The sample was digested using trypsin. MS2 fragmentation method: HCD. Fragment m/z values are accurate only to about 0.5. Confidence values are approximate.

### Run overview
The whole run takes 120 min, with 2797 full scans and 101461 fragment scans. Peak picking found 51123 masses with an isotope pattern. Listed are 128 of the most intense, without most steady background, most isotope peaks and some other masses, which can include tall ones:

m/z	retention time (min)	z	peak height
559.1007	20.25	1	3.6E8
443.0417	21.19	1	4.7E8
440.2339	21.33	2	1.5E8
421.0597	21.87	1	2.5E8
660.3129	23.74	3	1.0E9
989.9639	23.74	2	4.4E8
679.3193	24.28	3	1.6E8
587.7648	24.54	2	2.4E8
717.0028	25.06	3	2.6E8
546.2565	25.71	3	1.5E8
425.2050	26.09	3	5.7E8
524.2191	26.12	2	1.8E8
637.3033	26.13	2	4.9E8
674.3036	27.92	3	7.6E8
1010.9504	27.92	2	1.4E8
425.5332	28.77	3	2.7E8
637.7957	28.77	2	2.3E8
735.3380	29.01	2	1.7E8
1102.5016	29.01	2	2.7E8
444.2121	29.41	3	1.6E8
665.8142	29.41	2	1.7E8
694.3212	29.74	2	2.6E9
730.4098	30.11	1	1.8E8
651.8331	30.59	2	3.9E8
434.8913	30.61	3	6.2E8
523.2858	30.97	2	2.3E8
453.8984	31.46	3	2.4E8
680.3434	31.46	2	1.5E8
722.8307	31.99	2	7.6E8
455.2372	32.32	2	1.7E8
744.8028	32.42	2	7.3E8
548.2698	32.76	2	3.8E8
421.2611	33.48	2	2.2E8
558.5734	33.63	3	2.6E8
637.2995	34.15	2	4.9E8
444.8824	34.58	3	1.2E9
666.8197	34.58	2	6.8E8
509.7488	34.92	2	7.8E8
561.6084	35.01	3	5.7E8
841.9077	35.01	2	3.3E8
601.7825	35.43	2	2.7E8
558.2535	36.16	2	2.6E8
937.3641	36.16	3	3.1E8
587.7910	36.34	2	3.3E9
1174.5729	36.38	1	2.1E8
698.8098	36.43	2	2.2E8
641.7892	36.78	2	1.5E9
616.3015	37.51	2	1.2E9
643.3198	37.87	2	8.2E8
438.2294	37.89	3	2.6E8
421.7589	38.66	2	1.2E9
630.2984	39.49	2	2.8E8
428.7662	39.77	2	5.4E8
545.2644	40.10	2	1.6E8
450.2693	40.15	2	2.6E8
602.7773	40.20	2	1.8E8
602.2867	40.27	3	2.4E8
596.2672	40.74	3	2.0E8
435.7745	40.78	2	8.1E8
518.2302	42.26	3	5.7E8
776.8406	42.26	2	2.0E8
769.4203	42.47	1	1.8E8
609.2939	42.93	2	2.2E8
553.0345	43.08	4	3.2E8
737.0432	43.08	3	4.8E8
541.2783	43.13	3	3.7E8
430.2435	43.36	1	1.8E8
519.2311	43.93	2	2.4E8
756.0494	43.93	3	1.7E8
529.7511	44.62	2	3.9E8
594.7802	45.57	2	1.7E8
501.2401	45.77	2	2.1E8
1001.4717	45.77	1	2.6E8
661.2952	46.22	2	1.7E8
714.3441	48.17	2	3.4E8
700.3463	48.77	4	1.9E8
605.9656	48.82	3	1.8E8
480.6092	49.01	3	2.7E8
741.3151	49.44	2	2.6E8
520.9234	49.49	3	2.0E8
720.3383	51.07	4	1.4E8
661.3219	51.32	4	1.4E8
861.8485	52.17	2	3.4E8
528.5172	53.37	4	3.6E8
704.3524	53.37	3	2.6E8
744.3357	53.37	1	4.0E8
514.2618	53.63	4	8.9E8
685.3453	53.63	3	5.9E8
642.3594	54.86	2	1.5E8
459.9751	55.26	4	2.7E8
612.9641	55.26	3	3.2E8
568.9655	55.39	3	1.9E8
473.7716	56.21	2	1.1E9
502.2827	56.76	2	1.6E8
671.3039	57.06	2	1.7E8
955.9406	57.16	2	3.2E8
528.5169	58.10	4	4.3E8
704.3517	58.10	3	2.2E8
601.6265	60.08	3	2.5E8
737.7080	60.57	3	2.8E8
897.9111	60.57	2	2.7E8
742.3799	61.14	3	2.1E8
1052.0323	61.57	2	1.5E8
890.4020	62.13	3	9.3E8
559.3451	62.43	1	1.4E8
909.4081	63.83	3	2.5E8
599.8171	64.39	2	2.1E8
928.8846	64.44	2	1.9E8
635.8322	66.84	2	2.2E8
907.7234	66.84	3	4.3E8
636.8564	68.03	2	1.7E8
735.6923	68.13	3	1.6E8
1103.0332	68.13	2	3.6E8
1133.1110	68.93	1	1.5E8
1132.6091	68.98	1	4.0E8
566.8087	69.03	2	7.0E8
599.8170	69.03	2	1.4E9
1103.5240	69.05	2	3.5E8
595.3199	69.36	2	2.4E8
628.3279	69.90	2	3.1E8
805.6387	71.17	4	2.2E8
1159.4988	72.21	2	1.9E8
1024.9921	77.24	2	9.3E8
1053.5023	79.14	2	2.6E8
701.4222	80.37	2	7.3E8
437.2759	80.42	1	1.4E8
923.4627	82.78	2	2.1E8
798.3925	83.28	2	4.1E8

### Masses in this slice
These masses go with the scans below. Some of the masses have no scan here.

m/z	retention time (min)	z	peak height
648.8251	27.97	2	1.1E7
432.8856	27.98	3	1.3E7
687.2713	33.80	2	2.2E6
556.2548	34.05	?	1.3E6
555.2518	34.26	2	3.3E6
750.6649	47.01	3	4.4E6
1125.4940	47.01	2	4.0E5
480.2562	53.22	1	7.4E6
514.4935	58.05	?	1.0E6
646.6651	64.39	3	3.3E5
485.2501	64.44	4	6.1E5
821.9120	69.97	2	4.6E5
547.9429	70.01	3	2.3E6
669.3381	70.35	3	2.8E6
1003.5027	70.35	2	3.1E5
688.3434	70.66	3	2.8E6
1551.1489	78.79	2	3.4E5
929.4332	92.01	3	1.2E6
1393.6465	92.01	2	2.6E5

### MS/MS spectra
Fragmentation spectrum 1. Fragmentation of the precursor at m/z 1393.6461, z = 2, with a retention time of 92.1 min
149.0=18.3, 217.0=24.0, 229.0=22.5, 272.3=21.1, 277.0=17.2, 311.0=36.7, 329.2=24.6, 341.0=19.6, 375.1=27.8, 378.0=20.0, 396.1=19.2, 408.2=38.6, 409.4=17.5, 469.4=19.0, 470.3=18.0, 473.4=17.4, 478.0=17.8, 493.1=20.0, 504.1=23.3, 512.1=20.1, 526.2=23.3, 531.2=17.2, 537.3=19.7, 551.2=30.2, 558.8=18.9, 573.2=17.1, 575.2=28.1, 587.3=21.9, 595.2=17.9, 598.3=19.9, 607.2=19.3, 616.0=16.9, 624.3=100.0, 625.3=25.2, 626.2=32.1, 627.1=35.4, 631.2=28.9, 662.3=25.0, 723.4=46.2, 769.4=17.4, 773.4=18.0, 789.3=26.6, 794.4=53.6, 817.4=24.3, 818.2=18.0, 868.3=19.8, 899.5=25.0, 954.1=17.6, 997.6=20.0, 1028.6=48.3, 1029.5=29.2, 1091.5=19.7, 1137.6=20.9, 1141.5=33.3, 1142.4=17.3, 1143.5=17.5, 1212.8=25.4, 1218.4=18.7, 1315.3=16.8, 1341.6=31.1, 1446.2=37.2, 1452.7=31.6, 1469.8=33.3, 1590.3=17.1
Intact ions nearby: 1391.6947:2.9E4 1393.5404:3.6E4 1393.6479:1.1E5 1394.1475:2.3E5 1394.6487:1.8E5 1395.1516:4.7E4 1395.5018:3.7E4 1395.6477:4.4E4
Peptide call: GGLM(ox)EADVNEEGVQEALSFAVSEFNK
Chance of being right: 0.99
Other contenders: -
Labelled peaks:
mz,ion
408.2,y3
537.3,y4
624.3,y5
723.4,y6
794.4,y7
1028.6,y9
1141.5,y10
1341.6,y12
1469.8,y13
375.1,b4
504.1,b5
575.2,b6
789.3,b8
1218.4,b12
607.2,y5-NH3
1452.7,y13-NH3
1143.5,b11-H2O
662.3,a7
625.3,y5 M+1
1029.5,y9 M+1
1142.4,y10 M+1

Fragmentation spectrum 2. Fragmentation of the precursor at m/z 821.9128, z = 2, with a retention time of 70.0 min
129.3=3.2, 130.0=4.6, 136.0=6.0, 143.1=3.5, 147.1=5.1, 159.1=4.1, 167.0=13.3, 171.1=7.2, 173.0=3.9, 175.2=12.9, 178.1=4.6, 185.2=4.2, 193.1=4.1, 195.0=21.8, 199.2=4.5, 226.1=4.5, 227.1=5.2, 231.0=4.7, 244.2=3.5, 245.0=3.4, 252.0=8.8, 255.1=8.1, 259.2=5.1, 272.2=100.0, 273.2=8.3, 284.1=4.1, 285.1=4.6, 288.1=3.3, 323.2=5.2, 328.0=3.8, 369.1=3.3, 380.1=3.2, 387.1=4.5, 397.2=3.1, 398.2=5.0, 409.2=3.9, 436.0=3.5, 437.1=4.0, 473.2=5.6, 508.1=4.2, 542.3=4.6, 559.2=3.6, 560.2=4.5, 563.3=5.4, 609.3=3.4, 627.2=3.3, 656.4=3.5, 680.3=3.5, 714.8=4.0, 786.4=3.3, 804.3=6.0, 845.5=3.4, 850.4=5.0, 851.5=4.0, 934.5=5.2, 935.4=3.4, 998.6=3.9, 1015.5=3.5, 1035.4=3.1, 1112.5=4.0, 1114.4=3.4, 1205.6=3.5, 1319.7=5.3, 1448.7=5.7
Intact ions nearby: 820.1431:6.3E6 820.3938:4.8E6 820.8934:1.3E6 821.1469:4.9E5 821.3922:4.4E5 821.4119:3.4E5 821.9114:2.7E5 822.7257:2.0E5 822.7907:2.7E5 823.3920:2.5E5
Peptide call: GHGAGGASILTFWDPR at M+1
Chance of being right: 0.99
Other contenders: -
Labelled peaks:
mz,ion
175.2,y1
272.2,y2
387.1,y3
934.5,y7
1205.6,y10
1319.7,y12
195.0,b2
252.0,b3
323.2,b4
380.1,b5
437.1,b6
255.1,y2-NH3
167.0,a2
409.2,a6
680.3,a9
159.1,Imm-W
935.4,y7 M+1

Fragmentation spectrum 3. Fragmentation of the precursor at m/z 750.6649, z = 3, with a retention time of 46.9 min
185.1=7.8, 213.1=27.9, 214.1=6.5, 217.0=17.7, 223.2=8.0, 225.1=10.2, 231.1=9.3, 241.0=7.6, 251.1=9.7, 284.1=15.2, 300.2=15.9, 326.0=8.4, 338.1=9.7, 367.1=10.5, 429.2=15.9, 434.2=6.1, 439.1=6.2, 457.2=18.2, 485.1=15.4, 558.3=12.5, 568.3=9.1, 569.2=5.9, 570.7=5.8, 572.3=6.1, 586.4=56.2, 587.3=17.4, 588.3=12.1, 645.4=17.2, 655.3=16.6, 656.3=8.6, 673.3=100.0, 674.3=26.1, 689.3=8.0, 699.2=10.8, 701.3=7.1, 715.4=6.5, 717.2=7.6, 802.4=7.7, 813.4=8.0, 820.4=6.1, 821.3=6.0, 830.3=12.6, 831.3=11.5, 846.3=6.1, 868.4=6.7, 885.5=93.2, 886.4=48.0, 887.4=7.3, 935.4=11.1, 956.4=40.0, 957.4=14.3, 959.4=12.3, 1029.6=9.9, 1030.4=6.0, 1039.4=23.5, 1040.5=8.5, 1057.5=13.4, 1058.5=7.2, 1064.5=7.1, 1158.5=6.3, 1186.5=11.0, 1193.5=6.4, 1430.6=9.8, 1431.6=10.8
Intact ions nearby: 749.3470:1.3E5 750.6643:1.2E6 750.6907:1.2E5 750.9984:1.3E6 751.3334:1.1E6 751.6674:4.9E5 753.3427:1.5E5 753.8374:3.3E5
Peptide call: RSNVESPDATEEDFTSHIES
Chance of being right: 0.98
Other contenders: -
Labelled peaks:
mz,ion
485.1,y4
572.3,y5
820.4,y7
935.4,y8
1064.5,y9
1193.5,y10
457.2,b4
586.4,b5
885.5,b8
956.4,b9
1057.5,b10
1186.5,b11
1430.6,b13
217.0,y2-H2O
802.4,y7-H2O
439.1,b4-H2O
568.3,b5-H2O
868.4,b8-NH3
1039.4,b10-H2O
429.2,a4
558.3,a5
645.4,a6
655.3,b6-H2O or y6-H2O
673.3,y6 or b6
587.3,b5 M+1
886.4,b8 M+1
957.4,b9 M+1
1040.5,b10-H2O M+1
1058.5,b10 M+1
1431.6,b13 M+1

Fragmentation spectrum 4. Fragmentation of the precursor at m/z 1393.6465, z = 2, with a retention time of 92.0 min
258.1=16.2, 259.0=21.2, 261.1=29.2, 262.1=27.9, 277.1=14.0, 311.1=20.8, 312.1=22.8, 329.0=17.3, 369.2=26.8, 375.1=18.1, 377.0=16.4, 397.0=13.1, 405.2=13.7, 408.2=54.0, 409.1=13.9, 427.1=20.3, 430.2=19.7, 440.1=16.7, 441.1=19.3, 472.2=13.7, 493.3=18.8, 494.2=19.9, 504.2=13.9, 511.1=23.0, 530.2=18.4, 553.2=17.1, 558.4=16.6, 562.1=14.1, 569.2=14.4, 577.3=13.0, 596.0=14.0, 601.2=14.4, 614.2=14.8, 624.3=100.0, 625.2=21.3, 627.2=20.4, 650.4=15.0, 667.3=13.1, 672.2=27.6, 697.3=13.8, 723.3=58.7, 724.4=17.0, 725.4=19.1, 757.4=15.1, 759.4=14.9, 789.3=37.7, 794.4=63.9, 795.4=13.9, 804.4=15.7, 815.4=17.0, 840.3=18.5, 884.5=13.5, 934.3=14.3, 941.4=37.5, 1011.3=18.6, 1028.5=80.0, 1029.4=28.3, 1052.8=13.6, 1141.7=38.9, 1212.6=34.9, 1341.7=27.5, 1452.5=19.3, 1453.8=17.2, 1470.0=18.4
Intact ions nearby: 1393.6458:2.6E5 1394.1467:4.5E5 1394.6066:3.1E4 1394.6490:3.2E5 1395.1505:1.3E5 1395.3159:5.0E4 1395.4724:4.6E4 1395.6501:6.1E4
The same precursor as scan 1 and at about the same time. The peaks in common include scan 1's b8, y3, y5, y6, y7, y9, y10 and y12.
Peptide call: GGLM(ox)EADVNEEGVQEALSFAVSEFNK
Chance of being right: 0.99
Other contenders: -
Labelled peaks:
mz,ion
261.1,y2
408.2,y3
624.3,y5
723.3,y6
794.4,y7
941.4,y8
1028.5,y9
1141.7,y10
1212.6,y11
1341.7,y12
375.1,b4
504.2,b5
789.3,b8
672.2,b7-H2O
409.1,y3 M+1
625.2,y5 M+1
724.4,y6 M+1
795.4,y7 M+1
1029.4,y9 M+1

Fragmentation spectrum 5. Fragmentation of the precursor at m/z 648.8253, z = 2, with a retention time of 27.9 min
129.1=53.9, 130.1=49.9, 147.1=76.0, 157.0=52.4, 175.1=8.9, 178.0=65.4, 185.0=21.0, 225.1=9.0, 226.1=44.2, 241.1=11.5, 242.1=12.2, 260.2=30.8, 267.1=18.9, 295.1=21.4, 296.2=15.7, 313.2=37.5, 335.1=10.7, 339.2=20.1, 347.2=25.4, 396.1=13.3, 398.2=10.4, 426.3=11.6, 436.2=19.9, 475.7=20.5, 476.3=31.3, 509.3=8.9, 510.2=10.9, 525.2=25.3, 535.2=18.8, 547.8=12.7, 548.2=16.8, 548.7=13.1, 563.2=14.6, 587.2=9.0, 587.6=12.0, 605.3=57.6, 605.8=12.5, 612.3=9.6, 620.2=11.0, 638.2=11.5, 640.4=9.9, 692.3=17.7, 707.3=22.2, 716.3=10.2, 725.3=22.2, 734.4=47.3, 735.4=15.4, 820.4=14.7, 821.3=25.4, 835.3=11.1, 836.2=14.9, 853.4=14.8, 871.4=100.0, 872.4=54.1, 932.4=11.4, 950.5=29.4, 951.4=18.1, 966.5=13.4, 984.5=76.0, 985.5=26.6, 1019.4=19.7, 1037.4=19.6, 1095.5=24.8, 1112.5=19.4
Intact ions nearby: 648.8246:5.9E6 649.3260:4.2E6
Peptide call: SPQLHEEESLK
Chance of being right: 0.99
Other contenders: -
Labelled peaks:
mz,ion
147.1,y1
260.2,y2
347.2,y3
476.3,y4
605.3,y5
734.4,y6
871.4,y7
436.2,y7 2+
984.5,y8
1112.5,y9
185.0,b2
313.2,b3
426.3,b4
563.2,b5
692.3,b6
821.3,b7
950.5,b8
1037.4,b9
129.1,y1-H2O
242.1,y2-H2O
716.3,y6-H2O
853.4,y7-H2O
966.5,y8-H2O
1095.5,y9-NH3
295.1,b3-H2O
932.4,b8-H2O
1019.4,b9-H2O
157.0,a2
398.2,a4
735.4,y6 M+1
872.4,y7 M+1
951.4,b8 M+1
985.5,y8 M+1

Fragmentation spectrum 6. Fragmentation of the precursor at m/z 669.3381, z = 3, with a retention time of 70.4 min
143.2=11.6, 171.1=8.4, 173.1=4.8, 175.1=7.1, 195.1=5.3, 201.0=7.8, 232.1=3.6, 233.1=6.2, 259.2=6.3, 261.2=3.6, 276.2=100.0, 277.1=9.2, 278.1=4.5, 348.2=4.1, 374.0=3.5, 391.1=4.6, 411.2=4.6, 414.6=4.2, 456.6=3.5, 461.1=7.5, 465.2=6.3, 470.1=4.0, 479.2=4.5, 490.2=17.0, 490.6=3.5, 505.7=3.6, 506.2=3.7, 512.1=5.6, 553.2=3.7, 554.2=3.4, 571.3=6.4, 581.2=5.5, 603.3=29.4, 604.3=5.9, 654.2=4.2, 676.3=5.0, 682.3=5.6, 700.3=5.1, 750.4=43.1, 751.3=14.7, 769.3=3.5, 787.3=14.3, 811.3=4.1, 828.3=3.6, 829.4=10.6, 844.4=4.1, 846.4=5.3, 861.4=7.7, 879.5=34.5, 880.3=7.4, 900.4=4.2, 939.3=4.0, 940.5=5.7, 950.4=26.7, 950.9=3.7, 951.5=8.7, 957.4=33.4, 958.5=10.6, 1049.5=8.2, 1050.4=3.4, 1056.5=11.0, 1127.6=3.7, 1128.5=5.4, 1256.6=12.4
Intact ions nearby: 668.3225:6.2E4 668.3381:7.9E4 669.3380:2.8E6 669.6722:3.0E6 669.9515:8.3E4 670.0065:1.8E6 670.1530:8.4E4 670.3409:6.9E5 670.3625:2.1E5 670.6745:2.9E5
Peptide call: GLSEGHTFQVAEFIVDTR
Chance of being right: 0.99
Other contenders: -
Labelled peaks:
mz,ion
175.1,y1
276.2,y2
391.1,y3
490.2,y4
603.3,y5
750.4,y6
879.5,y7
950.4,y8
1049.5,y9
171.1,b2
581.2,b6
682.3,b7
829.4,b8
957.4,b9
479.2,b9 2+
1056.5,b10
1127.6,b11
1256.6,b12
259.2,y2-NH3
861.4,y7-H2O
811.3,b8-H2O
143.2,a2
604.3,y5 M+1
751.3,y6 M+1
880.3,y7 M+1
958.5,b9 M+1
1050.4,y9 M+1

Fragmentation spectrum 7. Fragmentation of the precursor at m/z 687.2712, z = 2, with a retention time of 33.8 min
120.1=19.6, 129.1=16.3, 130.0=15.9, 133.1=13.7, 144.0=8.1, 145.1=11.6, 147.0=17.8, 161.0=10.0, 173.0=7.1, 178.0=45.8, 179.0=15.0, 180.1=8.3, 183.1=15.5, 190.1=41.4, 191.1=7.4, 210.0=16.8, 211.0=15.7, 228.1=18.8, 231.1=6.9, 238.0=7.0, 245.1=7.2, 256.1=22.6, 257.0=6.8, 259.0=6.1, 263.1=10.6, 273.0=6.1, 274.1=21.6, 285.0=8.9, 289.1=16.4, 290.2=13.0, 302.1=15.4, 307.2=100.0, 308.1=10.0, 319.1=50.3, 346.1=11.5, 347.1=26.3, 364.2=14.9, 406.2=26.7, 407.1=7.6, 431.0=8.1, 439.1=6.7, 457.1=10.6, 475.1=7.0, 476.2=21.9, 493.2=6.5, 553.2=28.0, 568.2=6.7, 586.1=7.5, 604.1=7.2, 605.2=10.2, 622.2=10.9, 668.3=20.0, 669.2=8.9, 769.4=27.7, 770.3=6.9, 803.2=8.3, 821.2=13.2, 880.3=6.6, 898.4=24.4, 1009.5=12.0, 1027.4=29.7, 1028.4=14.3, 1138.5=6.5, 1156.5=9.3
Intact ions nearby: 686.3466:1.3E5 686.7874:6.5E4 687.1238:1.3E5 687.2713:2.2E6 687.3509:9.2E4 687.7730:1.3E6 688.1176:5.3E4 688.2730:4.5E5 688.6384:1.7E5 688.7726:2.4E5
Peptide call: (cam)-C(cam)EEETDFVC(cam)K
Chance of being right: 0.70
Other contenders: something unlisted, probability 0.30
Labelled peaks:
mz,ion
147.0,y1
307.2,y2
406.2,y3
553.2,y4
668.3,y5
769.4,y6
898.4,y7
1027.4,y8
1156.5,y9
347.1,b2
476.2,b3
605.2,b4
821.2,b6
129.1,y1-H2O
289.1,y2-H2O
880.3,y7-H2O
1138.5,y9-H2O
803.2,b6-H2O
190.1,a1
319.1,a2
120.1,Imm-F
407.1,y3 M+1
669.2,y5 M+1
770.3,y6 M+1
1028.4,y8 M+1

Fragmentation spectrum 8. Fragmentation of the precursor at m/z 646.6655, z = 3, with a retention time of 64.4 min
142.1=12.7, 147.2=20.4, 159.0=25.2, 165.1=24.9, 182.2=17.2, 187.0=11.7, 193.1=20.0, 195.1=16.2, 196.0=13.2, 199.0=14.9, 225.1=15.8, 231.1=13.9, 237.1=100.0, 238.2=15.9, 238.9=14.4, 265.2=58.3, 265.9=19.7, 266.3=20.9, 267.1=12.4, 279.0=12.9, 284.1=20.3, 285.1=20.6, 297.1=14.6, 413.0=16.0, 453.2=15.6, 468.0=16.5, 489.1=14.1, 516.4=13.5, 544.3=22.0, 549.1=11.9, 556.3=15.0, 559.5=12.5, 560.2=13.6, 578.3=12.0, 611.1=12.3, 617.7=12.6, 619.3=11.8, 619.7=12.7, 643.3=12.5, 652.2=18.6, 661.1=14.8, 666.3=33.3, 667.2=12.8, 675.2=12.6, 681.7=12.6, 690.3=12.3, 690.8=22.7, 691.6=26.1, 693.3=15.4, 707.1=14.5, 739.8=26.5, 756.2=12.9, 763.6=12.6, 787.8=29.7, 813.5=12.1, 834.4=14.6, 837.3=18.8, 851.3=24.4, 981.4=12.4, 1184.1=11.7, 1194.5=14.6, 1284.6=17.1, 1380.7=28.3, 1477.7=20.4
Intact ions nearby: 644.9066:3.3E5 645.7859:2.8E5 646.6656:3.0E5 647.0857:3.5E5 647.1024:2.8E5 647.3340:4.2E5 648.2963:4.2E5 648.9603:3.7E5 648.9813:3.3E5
Peptide call: TYVPPPFSDDKFIFHK
Chance of being right: 0.99
Other contenders: -
Labelled peaks:
mz,ion
147.2,y1
284.1,y2
544.3,y4
468.0,y7 2+
1380.7,y11
690.8,y11 2+
1477.7,y12
265.2,b2
516.4,y8-H2O 2+
237.1,a2

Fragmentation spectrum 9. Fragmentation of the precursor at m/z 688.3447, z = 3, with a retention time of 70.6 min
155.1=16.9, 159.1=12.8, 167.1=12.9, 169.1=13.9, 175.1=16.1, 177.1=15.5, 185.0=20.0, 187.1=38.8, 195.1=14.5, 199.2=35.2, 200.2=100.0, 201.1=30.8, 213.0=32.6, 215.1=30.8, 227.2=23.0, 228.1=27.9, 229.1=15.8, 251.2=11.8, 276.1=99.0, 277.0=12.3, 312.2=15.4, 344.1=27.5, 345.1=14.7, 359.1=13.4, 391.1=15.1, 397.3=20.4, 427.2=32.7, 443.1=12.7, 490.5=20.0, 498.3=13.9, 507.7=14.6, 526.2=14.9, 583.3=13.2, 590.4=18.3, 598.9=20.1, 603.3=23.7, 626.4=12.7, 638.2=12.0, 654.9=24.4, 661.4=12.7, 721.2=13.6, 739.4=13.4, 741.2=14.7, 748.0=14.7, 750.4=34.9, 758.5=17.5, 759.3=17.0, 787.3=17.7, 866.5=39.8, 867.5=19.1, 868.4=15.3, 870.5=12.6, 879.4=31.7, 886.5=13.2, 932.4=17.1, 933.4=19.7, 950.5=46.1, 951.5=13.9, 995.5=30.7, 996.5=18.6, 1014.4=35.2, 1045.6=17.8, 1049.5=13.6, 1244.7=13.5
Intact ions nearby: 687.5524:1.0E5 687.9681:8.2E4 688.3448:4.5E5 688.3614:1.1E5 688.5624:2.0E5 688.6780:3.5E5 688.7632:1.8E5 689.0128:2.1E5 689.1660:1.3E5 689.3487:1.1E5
Compared with scan 6, the neutral mass is about 57.02 Da heavier. Shared peaks include that scan's y1, y2, y3, y5, y6, y7, y8 and y9. Shifted by that mass, divided by the ion's charge: that scan's b2 to 228.1, b6 to 638.2, b7 to 739.4, b9 to 1014.4, b9 2+ to 507.7.
Peptide call: (cam)-GLSEGHTFQVAEFIVDTR
Chance of being right: 0.70
Other contenders: something unlisted, probability 0.30
Labelled peaks:
mz,ion
175.1,y1
276.1,y2
391.1,y3
603.3,y5
750.4,y6
879.4,y7
950.5,y8
1049.5,y9
228.1,b2
638.2,b6
739.4,b7
1014.4,b9
507.7,b9 2+
787.3,b14 2+
932.4,y8-H2O
933.4,y8-NH3
200.2,a2
951.5,y8 M+1

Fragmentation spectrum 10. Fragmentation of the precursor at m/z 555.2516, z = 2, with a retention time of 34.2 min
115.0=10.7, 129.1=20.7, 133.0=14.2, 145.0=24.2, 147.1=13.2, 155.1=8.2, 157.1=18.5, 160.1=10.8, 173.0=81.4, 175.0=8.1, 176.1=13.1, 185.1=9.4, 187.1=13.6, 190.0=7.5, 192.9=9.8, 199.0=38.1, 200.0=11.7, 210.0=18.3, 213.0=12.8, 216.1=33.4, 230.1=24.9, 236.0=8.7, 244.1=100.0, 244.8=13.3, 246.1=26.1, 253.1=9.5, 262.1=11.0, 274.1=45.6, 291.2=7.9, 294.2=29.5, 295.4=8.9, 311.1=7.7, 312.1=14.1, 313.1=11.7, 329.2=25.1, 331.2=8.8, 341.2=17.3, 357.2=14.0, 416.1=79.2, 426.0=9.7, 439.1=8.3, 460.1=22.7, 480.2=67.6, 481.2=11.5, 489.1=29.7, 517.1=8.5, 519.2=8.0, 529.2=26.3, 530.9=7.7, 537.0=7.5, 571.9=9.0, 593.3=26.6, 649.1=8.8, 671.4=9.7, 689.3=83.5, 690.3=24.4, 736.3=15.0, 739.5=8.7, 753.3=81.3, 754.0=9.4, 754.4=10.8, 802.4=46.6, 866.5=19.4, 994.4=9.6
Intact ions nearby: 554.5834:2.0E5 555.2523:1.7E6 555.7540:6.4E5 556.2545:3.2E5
Peptide call: N(deam)GAIC(cam)IGEM(ox)K
Chance of being right: 0.99
Other contenders: -
Labelled peaks:
mz,ion
147.1,y1
294.2,y2
480.2,y4
593.3,y5
753.3,y6
866.5,y7
994.4,y9
173.0,b2
244.1,b3
357.2,b4
517.1,b5
129.1,y1-H2O
736.3,y6-NH3
155.1,b2-H2O
145.0,a2
216.1,a3
329.2,a4
481.2,y4 M+1

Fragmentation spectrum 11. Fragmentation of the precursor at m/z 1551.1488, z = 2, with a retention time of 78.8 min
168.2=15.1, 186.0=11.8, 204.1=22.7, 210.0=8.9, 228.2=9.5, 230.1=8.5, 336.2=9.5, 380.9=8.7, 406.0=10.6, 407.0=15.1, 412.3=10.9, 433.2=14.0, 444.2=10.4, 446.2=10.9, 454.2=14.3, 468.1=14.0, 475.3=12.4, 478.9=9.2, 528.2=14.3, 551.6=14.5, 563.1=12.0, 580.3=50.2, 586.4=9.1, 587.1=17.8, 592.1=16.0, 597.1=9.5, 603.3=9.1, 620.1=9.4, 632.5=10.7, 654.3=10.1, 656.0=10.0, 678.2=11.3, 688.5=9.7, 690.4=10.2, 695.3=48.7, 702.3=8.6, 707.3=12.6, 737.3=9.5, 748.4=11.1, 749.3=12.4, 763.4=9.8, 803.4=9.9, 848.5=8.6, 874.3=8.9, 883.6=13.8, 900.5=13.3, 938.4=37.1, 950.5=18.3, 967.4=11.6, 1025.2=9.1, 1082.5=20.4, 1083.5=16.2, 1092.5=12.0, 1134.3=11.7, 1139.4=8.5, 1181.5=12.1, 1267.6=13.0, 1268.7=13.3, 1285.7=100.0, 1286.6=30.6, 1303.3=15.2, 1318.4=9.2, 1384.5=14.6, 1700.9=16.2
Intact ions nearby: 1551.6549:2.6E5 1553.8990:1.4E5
Peptide call: STC(cam)GSYFNPGSEDFPAVPYSGWDFNDGK
Chance of being right: 0.90
Other contenders: -
Labelled peaks:
mz,ion
204.1,y2
433.2,y4
580.3,y5
695.3,y6
938.4,y8
1285.7,y11
406.0,b4
803.4,b7
186.0,y2-H2O
678.2,y6-NH3
1384.5,b13-H2O or y12
1286.6,y11 M+1

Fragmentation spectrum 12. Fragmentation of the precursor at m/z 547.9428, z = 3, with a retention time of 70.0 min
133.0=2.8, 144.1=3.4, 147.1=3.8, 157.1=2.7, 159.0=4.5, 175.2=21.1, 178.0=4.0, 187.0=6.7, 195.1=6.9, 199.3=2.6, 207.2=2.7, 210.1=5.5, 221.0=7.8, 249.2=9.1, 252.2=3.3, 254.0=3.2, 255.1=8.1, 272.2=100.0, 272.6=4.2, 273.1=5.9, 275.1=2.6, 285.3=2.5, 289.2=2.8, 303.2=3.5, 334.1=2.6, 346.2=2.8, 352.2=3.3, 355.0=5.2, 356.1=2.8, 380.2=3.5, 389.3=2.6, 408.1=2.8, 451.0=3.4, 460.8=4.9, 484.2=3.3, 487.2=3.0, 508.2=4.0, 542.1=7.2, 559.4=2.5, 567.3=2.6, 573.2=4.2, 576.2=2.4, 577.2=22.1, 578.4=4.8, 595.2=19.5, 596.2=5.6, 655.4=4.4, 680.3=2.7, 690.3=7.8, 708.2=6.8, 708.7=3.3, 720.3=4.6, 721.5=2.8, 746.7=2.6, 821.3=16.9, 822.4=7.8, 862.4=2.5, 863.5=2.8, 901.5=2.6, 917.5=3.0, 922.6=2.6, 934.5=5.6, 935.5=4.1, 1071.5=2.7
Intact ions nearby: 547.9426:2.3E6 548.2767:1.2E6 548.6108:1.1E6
Peptide call: GHGAGGASILTFWDPR
Chance of being right: 0.99
Other contenders: -
Labelled peaks:
mz,ion
175.2,y1
272.2,y2
573.2,y4
720.3,y5
934.5,y7
195.1,b2
380.2,b5
508.2,b7
595.2,b8
708.2,b9
577.2,b8-H2O
255.1,y2-NH3 or b7 2+
821.3,y6 or b10
159.0,Imm-W
578.4,b8-H2O M+1
596.2,b8 M+1
721.5,y5 M+1
935.5,y7 M+1

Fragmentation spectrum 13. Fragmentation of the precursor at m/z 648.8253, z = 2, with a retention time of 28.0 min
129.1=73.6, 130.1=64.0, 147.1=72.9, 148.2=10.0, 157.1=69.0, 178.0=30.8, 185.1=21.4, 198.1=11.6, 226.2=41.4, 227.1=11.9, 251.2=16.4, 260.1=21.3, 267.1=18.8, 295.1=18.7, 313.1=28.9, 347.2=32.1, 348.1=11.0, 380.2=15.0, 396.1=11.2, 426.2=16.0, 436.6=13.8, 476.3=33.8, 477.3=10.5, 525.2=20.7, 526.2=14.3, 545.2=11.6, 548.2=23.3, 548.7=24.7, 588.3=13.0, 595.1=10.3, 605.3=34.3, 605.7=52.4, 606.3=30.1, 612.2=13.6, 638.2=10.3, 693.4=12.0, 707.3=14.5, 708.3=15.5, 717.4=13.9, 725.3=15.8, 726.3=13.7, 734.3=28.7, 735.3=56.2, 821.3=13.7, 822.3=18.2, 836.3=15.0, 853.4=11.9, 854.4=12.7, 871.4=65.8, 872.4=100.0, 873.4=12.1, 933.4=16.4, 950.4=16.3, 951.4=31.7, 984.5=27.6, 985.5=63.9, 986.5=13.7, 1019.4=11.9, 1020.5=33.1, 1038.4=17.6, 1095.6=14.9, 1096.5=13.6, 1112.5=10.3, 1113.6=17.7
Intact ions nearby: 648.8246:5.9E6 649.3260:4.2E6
The same precursor as scan 5 and at about the same time. Recurring here: scan 5's y2, y3, y4, y5, y6, y7, y8 and y9.
Peptide call: SPQLHEEESLK
Chance of being right: 0.99
Other contenders: -
Labelled peaks:
mz,ion
147.1,y1
260.1,y2
347.2,y3
476.3,y4
605.3,y5
734.3,y6
871.4,y7
984.5,y8
1112.5,y9
605.7,y10 2+
185.1,b2
313.1,b3
426.2,b4
821.3,b7
950.4,b8
129.1,y1-H2O
588.3,y5-NH3
853.4,y7-H2O
854.4,y7-NH3
1095.6,y9-NH3
295.1,b3-H2O
545.2,b5-H2O
933.4,b8-NH3
1019.4,b9-H2O
157.1,a2
477.3,y4 M+1

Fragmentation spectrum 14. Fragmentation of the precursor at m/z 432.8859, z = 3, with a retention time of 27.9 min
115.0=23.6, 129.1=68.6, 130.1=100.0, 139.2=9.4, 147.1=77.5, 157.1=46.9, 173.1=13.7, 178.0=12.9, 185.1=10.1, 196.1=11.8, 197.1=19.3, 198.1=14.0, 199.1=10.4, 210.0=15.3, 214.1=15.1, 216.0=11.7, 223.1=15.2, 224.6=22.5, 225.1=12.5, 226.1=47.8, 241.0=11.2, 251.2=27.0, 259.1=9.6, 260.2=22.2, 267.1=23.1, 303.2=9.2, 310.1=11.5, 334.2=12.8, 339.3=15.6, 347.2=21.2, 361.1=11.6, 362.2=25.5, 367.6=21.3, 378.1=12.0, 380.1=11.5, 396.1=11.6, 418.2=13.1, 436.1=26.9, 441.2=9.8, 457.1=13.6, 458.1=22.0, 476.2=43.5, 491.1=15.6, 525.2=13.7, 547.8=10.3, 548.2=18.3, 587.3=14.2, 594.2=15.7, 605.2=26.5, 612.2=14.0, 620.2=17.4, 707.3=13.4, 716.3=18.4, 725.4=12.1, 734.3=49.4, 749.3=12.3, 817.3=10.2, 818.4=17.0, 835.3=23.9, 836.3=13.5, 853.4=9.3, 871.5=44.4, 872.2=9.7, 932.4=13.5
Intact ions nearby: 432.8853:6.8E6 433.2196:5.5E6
Same neutral mass as scan 5, at another charge and at about the same time. Recurring here: that scan's b2, y1, y2, y3, y4, y6, y7 and y7 2+.
Peptide call: SPQLHEEESLK
Chance of being right: 0.99
Other contenders: -
Labelled peaks:
mz,ion
147.1,y1
260.2,y2
347.2,y3
476.2,y4
303.2,y5 2+
734.3,y6
367.6,y6 2+
871.5,y7
436.1,y7 2+
185.1,b2
129.1,y1-H2O
130.1,y1-NH3
932.4,b8-H2O
157.1,a2
605.2,y5 or y10 2+

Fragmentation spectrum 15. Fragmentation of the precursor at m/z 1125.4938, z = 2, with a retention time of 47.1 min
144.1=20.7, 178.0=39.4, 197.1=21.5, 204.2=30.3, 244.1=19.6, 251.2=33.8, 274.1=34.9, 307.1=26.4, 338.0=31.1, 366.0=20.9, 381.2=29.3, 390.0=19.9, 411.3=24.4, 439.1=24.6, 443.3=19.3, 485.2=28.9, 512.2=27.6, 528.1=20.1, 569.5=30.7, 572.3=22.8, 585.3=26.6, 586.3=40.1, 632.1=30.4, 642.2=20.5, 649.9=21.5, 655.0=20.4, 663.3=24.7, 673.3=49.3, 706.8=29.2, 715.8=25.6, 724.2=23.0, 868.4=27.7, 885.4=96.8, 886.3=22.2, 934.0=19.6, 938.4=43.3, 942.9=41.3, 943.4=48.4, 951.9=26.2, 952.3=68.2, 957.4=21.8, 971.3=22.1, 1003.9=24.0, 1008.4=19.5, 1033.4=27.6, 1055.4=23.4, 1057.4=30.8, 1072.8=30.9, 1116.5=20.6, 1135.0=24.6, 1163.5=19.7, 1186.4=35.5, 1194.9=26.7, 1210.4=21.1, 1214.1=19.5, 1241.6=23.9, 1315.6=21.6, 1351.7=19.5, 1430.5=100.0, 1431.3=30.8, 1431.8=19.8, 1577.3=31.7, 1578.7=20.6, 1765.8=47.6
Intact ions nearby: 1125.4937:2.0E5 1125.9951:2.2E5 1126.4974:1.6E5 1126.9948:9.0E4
The same neutral mass as scan 3, at another charge and at about the same time. Shared peaks include that scan's b5, b8, b10, b11, b13, y4 and y5.
Peptide call: RSNVESPDATEEDFTSHIES
Chance of being right: 0.99
Other contenders: -
Labelled peaks:
mz,ion
485.2,y4
572.3,y5
1003.9,y18 2+
244.1,b2
586.3,b5
885.4,b8
1057.4,b10
1186.4,b11
1315.6,b12
1430.5,b13
715.8,b13 2+
1765.8,b16
951.9,b17 2+
1008.4,b18 2+
1072.8,b19 2+
439.1,b4-H2O
868.4,b8-NH3
938.4,b9-H2O
673.3,y6 or b6
1116.5,precursor-H2O 2+
886.3,b8 M+1
1431.3,b13 M+1

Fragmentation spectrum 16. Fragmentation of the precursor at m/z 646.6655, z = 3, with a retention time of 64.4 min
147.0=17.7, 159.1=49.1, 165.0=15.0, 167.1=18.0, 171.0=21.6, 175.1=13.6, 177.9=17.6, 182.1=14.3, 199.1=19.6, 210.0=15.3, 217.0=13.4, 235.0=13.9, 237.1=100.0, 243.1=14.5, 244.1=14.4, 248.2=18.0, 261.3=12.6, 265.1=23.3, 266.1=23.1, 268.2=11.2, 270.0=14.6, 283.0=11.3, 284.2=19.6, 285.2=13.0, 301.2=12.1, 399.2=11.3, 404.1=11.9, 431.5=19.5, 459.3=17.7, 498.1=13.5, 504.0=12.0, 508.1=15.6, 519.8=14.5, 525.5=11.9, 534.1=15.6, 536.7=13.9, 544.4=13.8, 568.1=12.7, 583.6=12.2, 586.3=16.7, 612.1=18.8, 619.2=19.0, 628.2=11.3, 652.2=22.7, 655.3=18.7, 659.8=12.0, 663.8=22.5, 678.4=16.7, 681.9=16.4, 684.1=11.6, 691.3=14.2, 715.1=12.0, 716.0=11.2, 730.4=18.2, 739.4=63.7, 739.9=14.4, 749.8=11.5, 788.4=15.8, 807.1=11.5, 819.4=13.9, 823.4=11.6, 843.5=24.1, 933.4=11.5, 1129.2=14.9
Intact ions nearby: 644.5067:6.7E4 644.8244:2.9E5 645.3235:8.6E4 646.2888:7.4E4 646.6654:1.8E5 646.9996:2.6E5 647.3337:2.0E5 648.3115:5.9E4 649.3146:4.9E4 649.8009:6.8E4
Same precursor as scan 8 and at about the same time. Recurring here: that scan's b2, y1, y2 and y4.
Peptide call: TYVPPPFSDDKFIFHK
Chance of being right: 0.99
Other contenders: -
Labelled peaks:
mz,ion
147.0,y1
284.2,y2
544.4,y4
525.5,y8 2+
739.4,y12 2+
788.4,y13 2+
265.1,b2
655.3,b6
237.1,a2
691.3,y5 or y11 2+

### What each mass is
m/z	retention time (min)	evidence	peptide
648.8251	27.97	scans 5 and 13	SPQLHEEESLK
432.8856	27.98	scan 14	SPQLHEEESLK
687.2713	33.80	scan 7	(cam)-C(cam)EEETDFVC(cam)K (uncertain)
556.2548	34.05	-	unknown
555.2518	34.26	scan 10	N(deam)GAIC(cam)IGEM(ox)K
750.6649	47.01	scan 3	RSNVESPDATEEDFTSHIES
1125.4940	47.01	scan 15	RSNVESPDATEEDFTSHIES
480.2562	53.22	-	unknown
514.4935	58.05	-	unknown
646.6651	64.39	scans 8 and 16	TYVPPPFSDDKFIFHK
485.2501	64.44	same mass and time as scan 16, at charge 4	TYVPPPFSDDKFIFHK
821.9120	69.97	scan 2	GHGAGGASILTFWDPR at M+1
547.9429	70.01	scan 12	GHGAGGASILTFWDPR
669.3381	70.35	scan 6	GLSEGHTFQVAEFIVDTR
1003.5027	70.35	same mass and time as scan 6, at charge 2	GLSEGHTFQVAEFIVDTR
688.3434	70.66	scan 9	(cam)-GLSEGHTFQVAEFIVDTR (uncertain)
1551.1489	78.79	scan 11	STC(cam)GSYFNPGSEDFPAVPYSGWDFNDGK
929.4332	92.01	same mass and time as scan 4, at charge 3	GGLM(ox)EADVNEEGVQEALSFAVSEFNK
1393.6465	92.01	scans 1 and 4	GGLM(ox)EADVNEEGVQEALSFAVSEFNK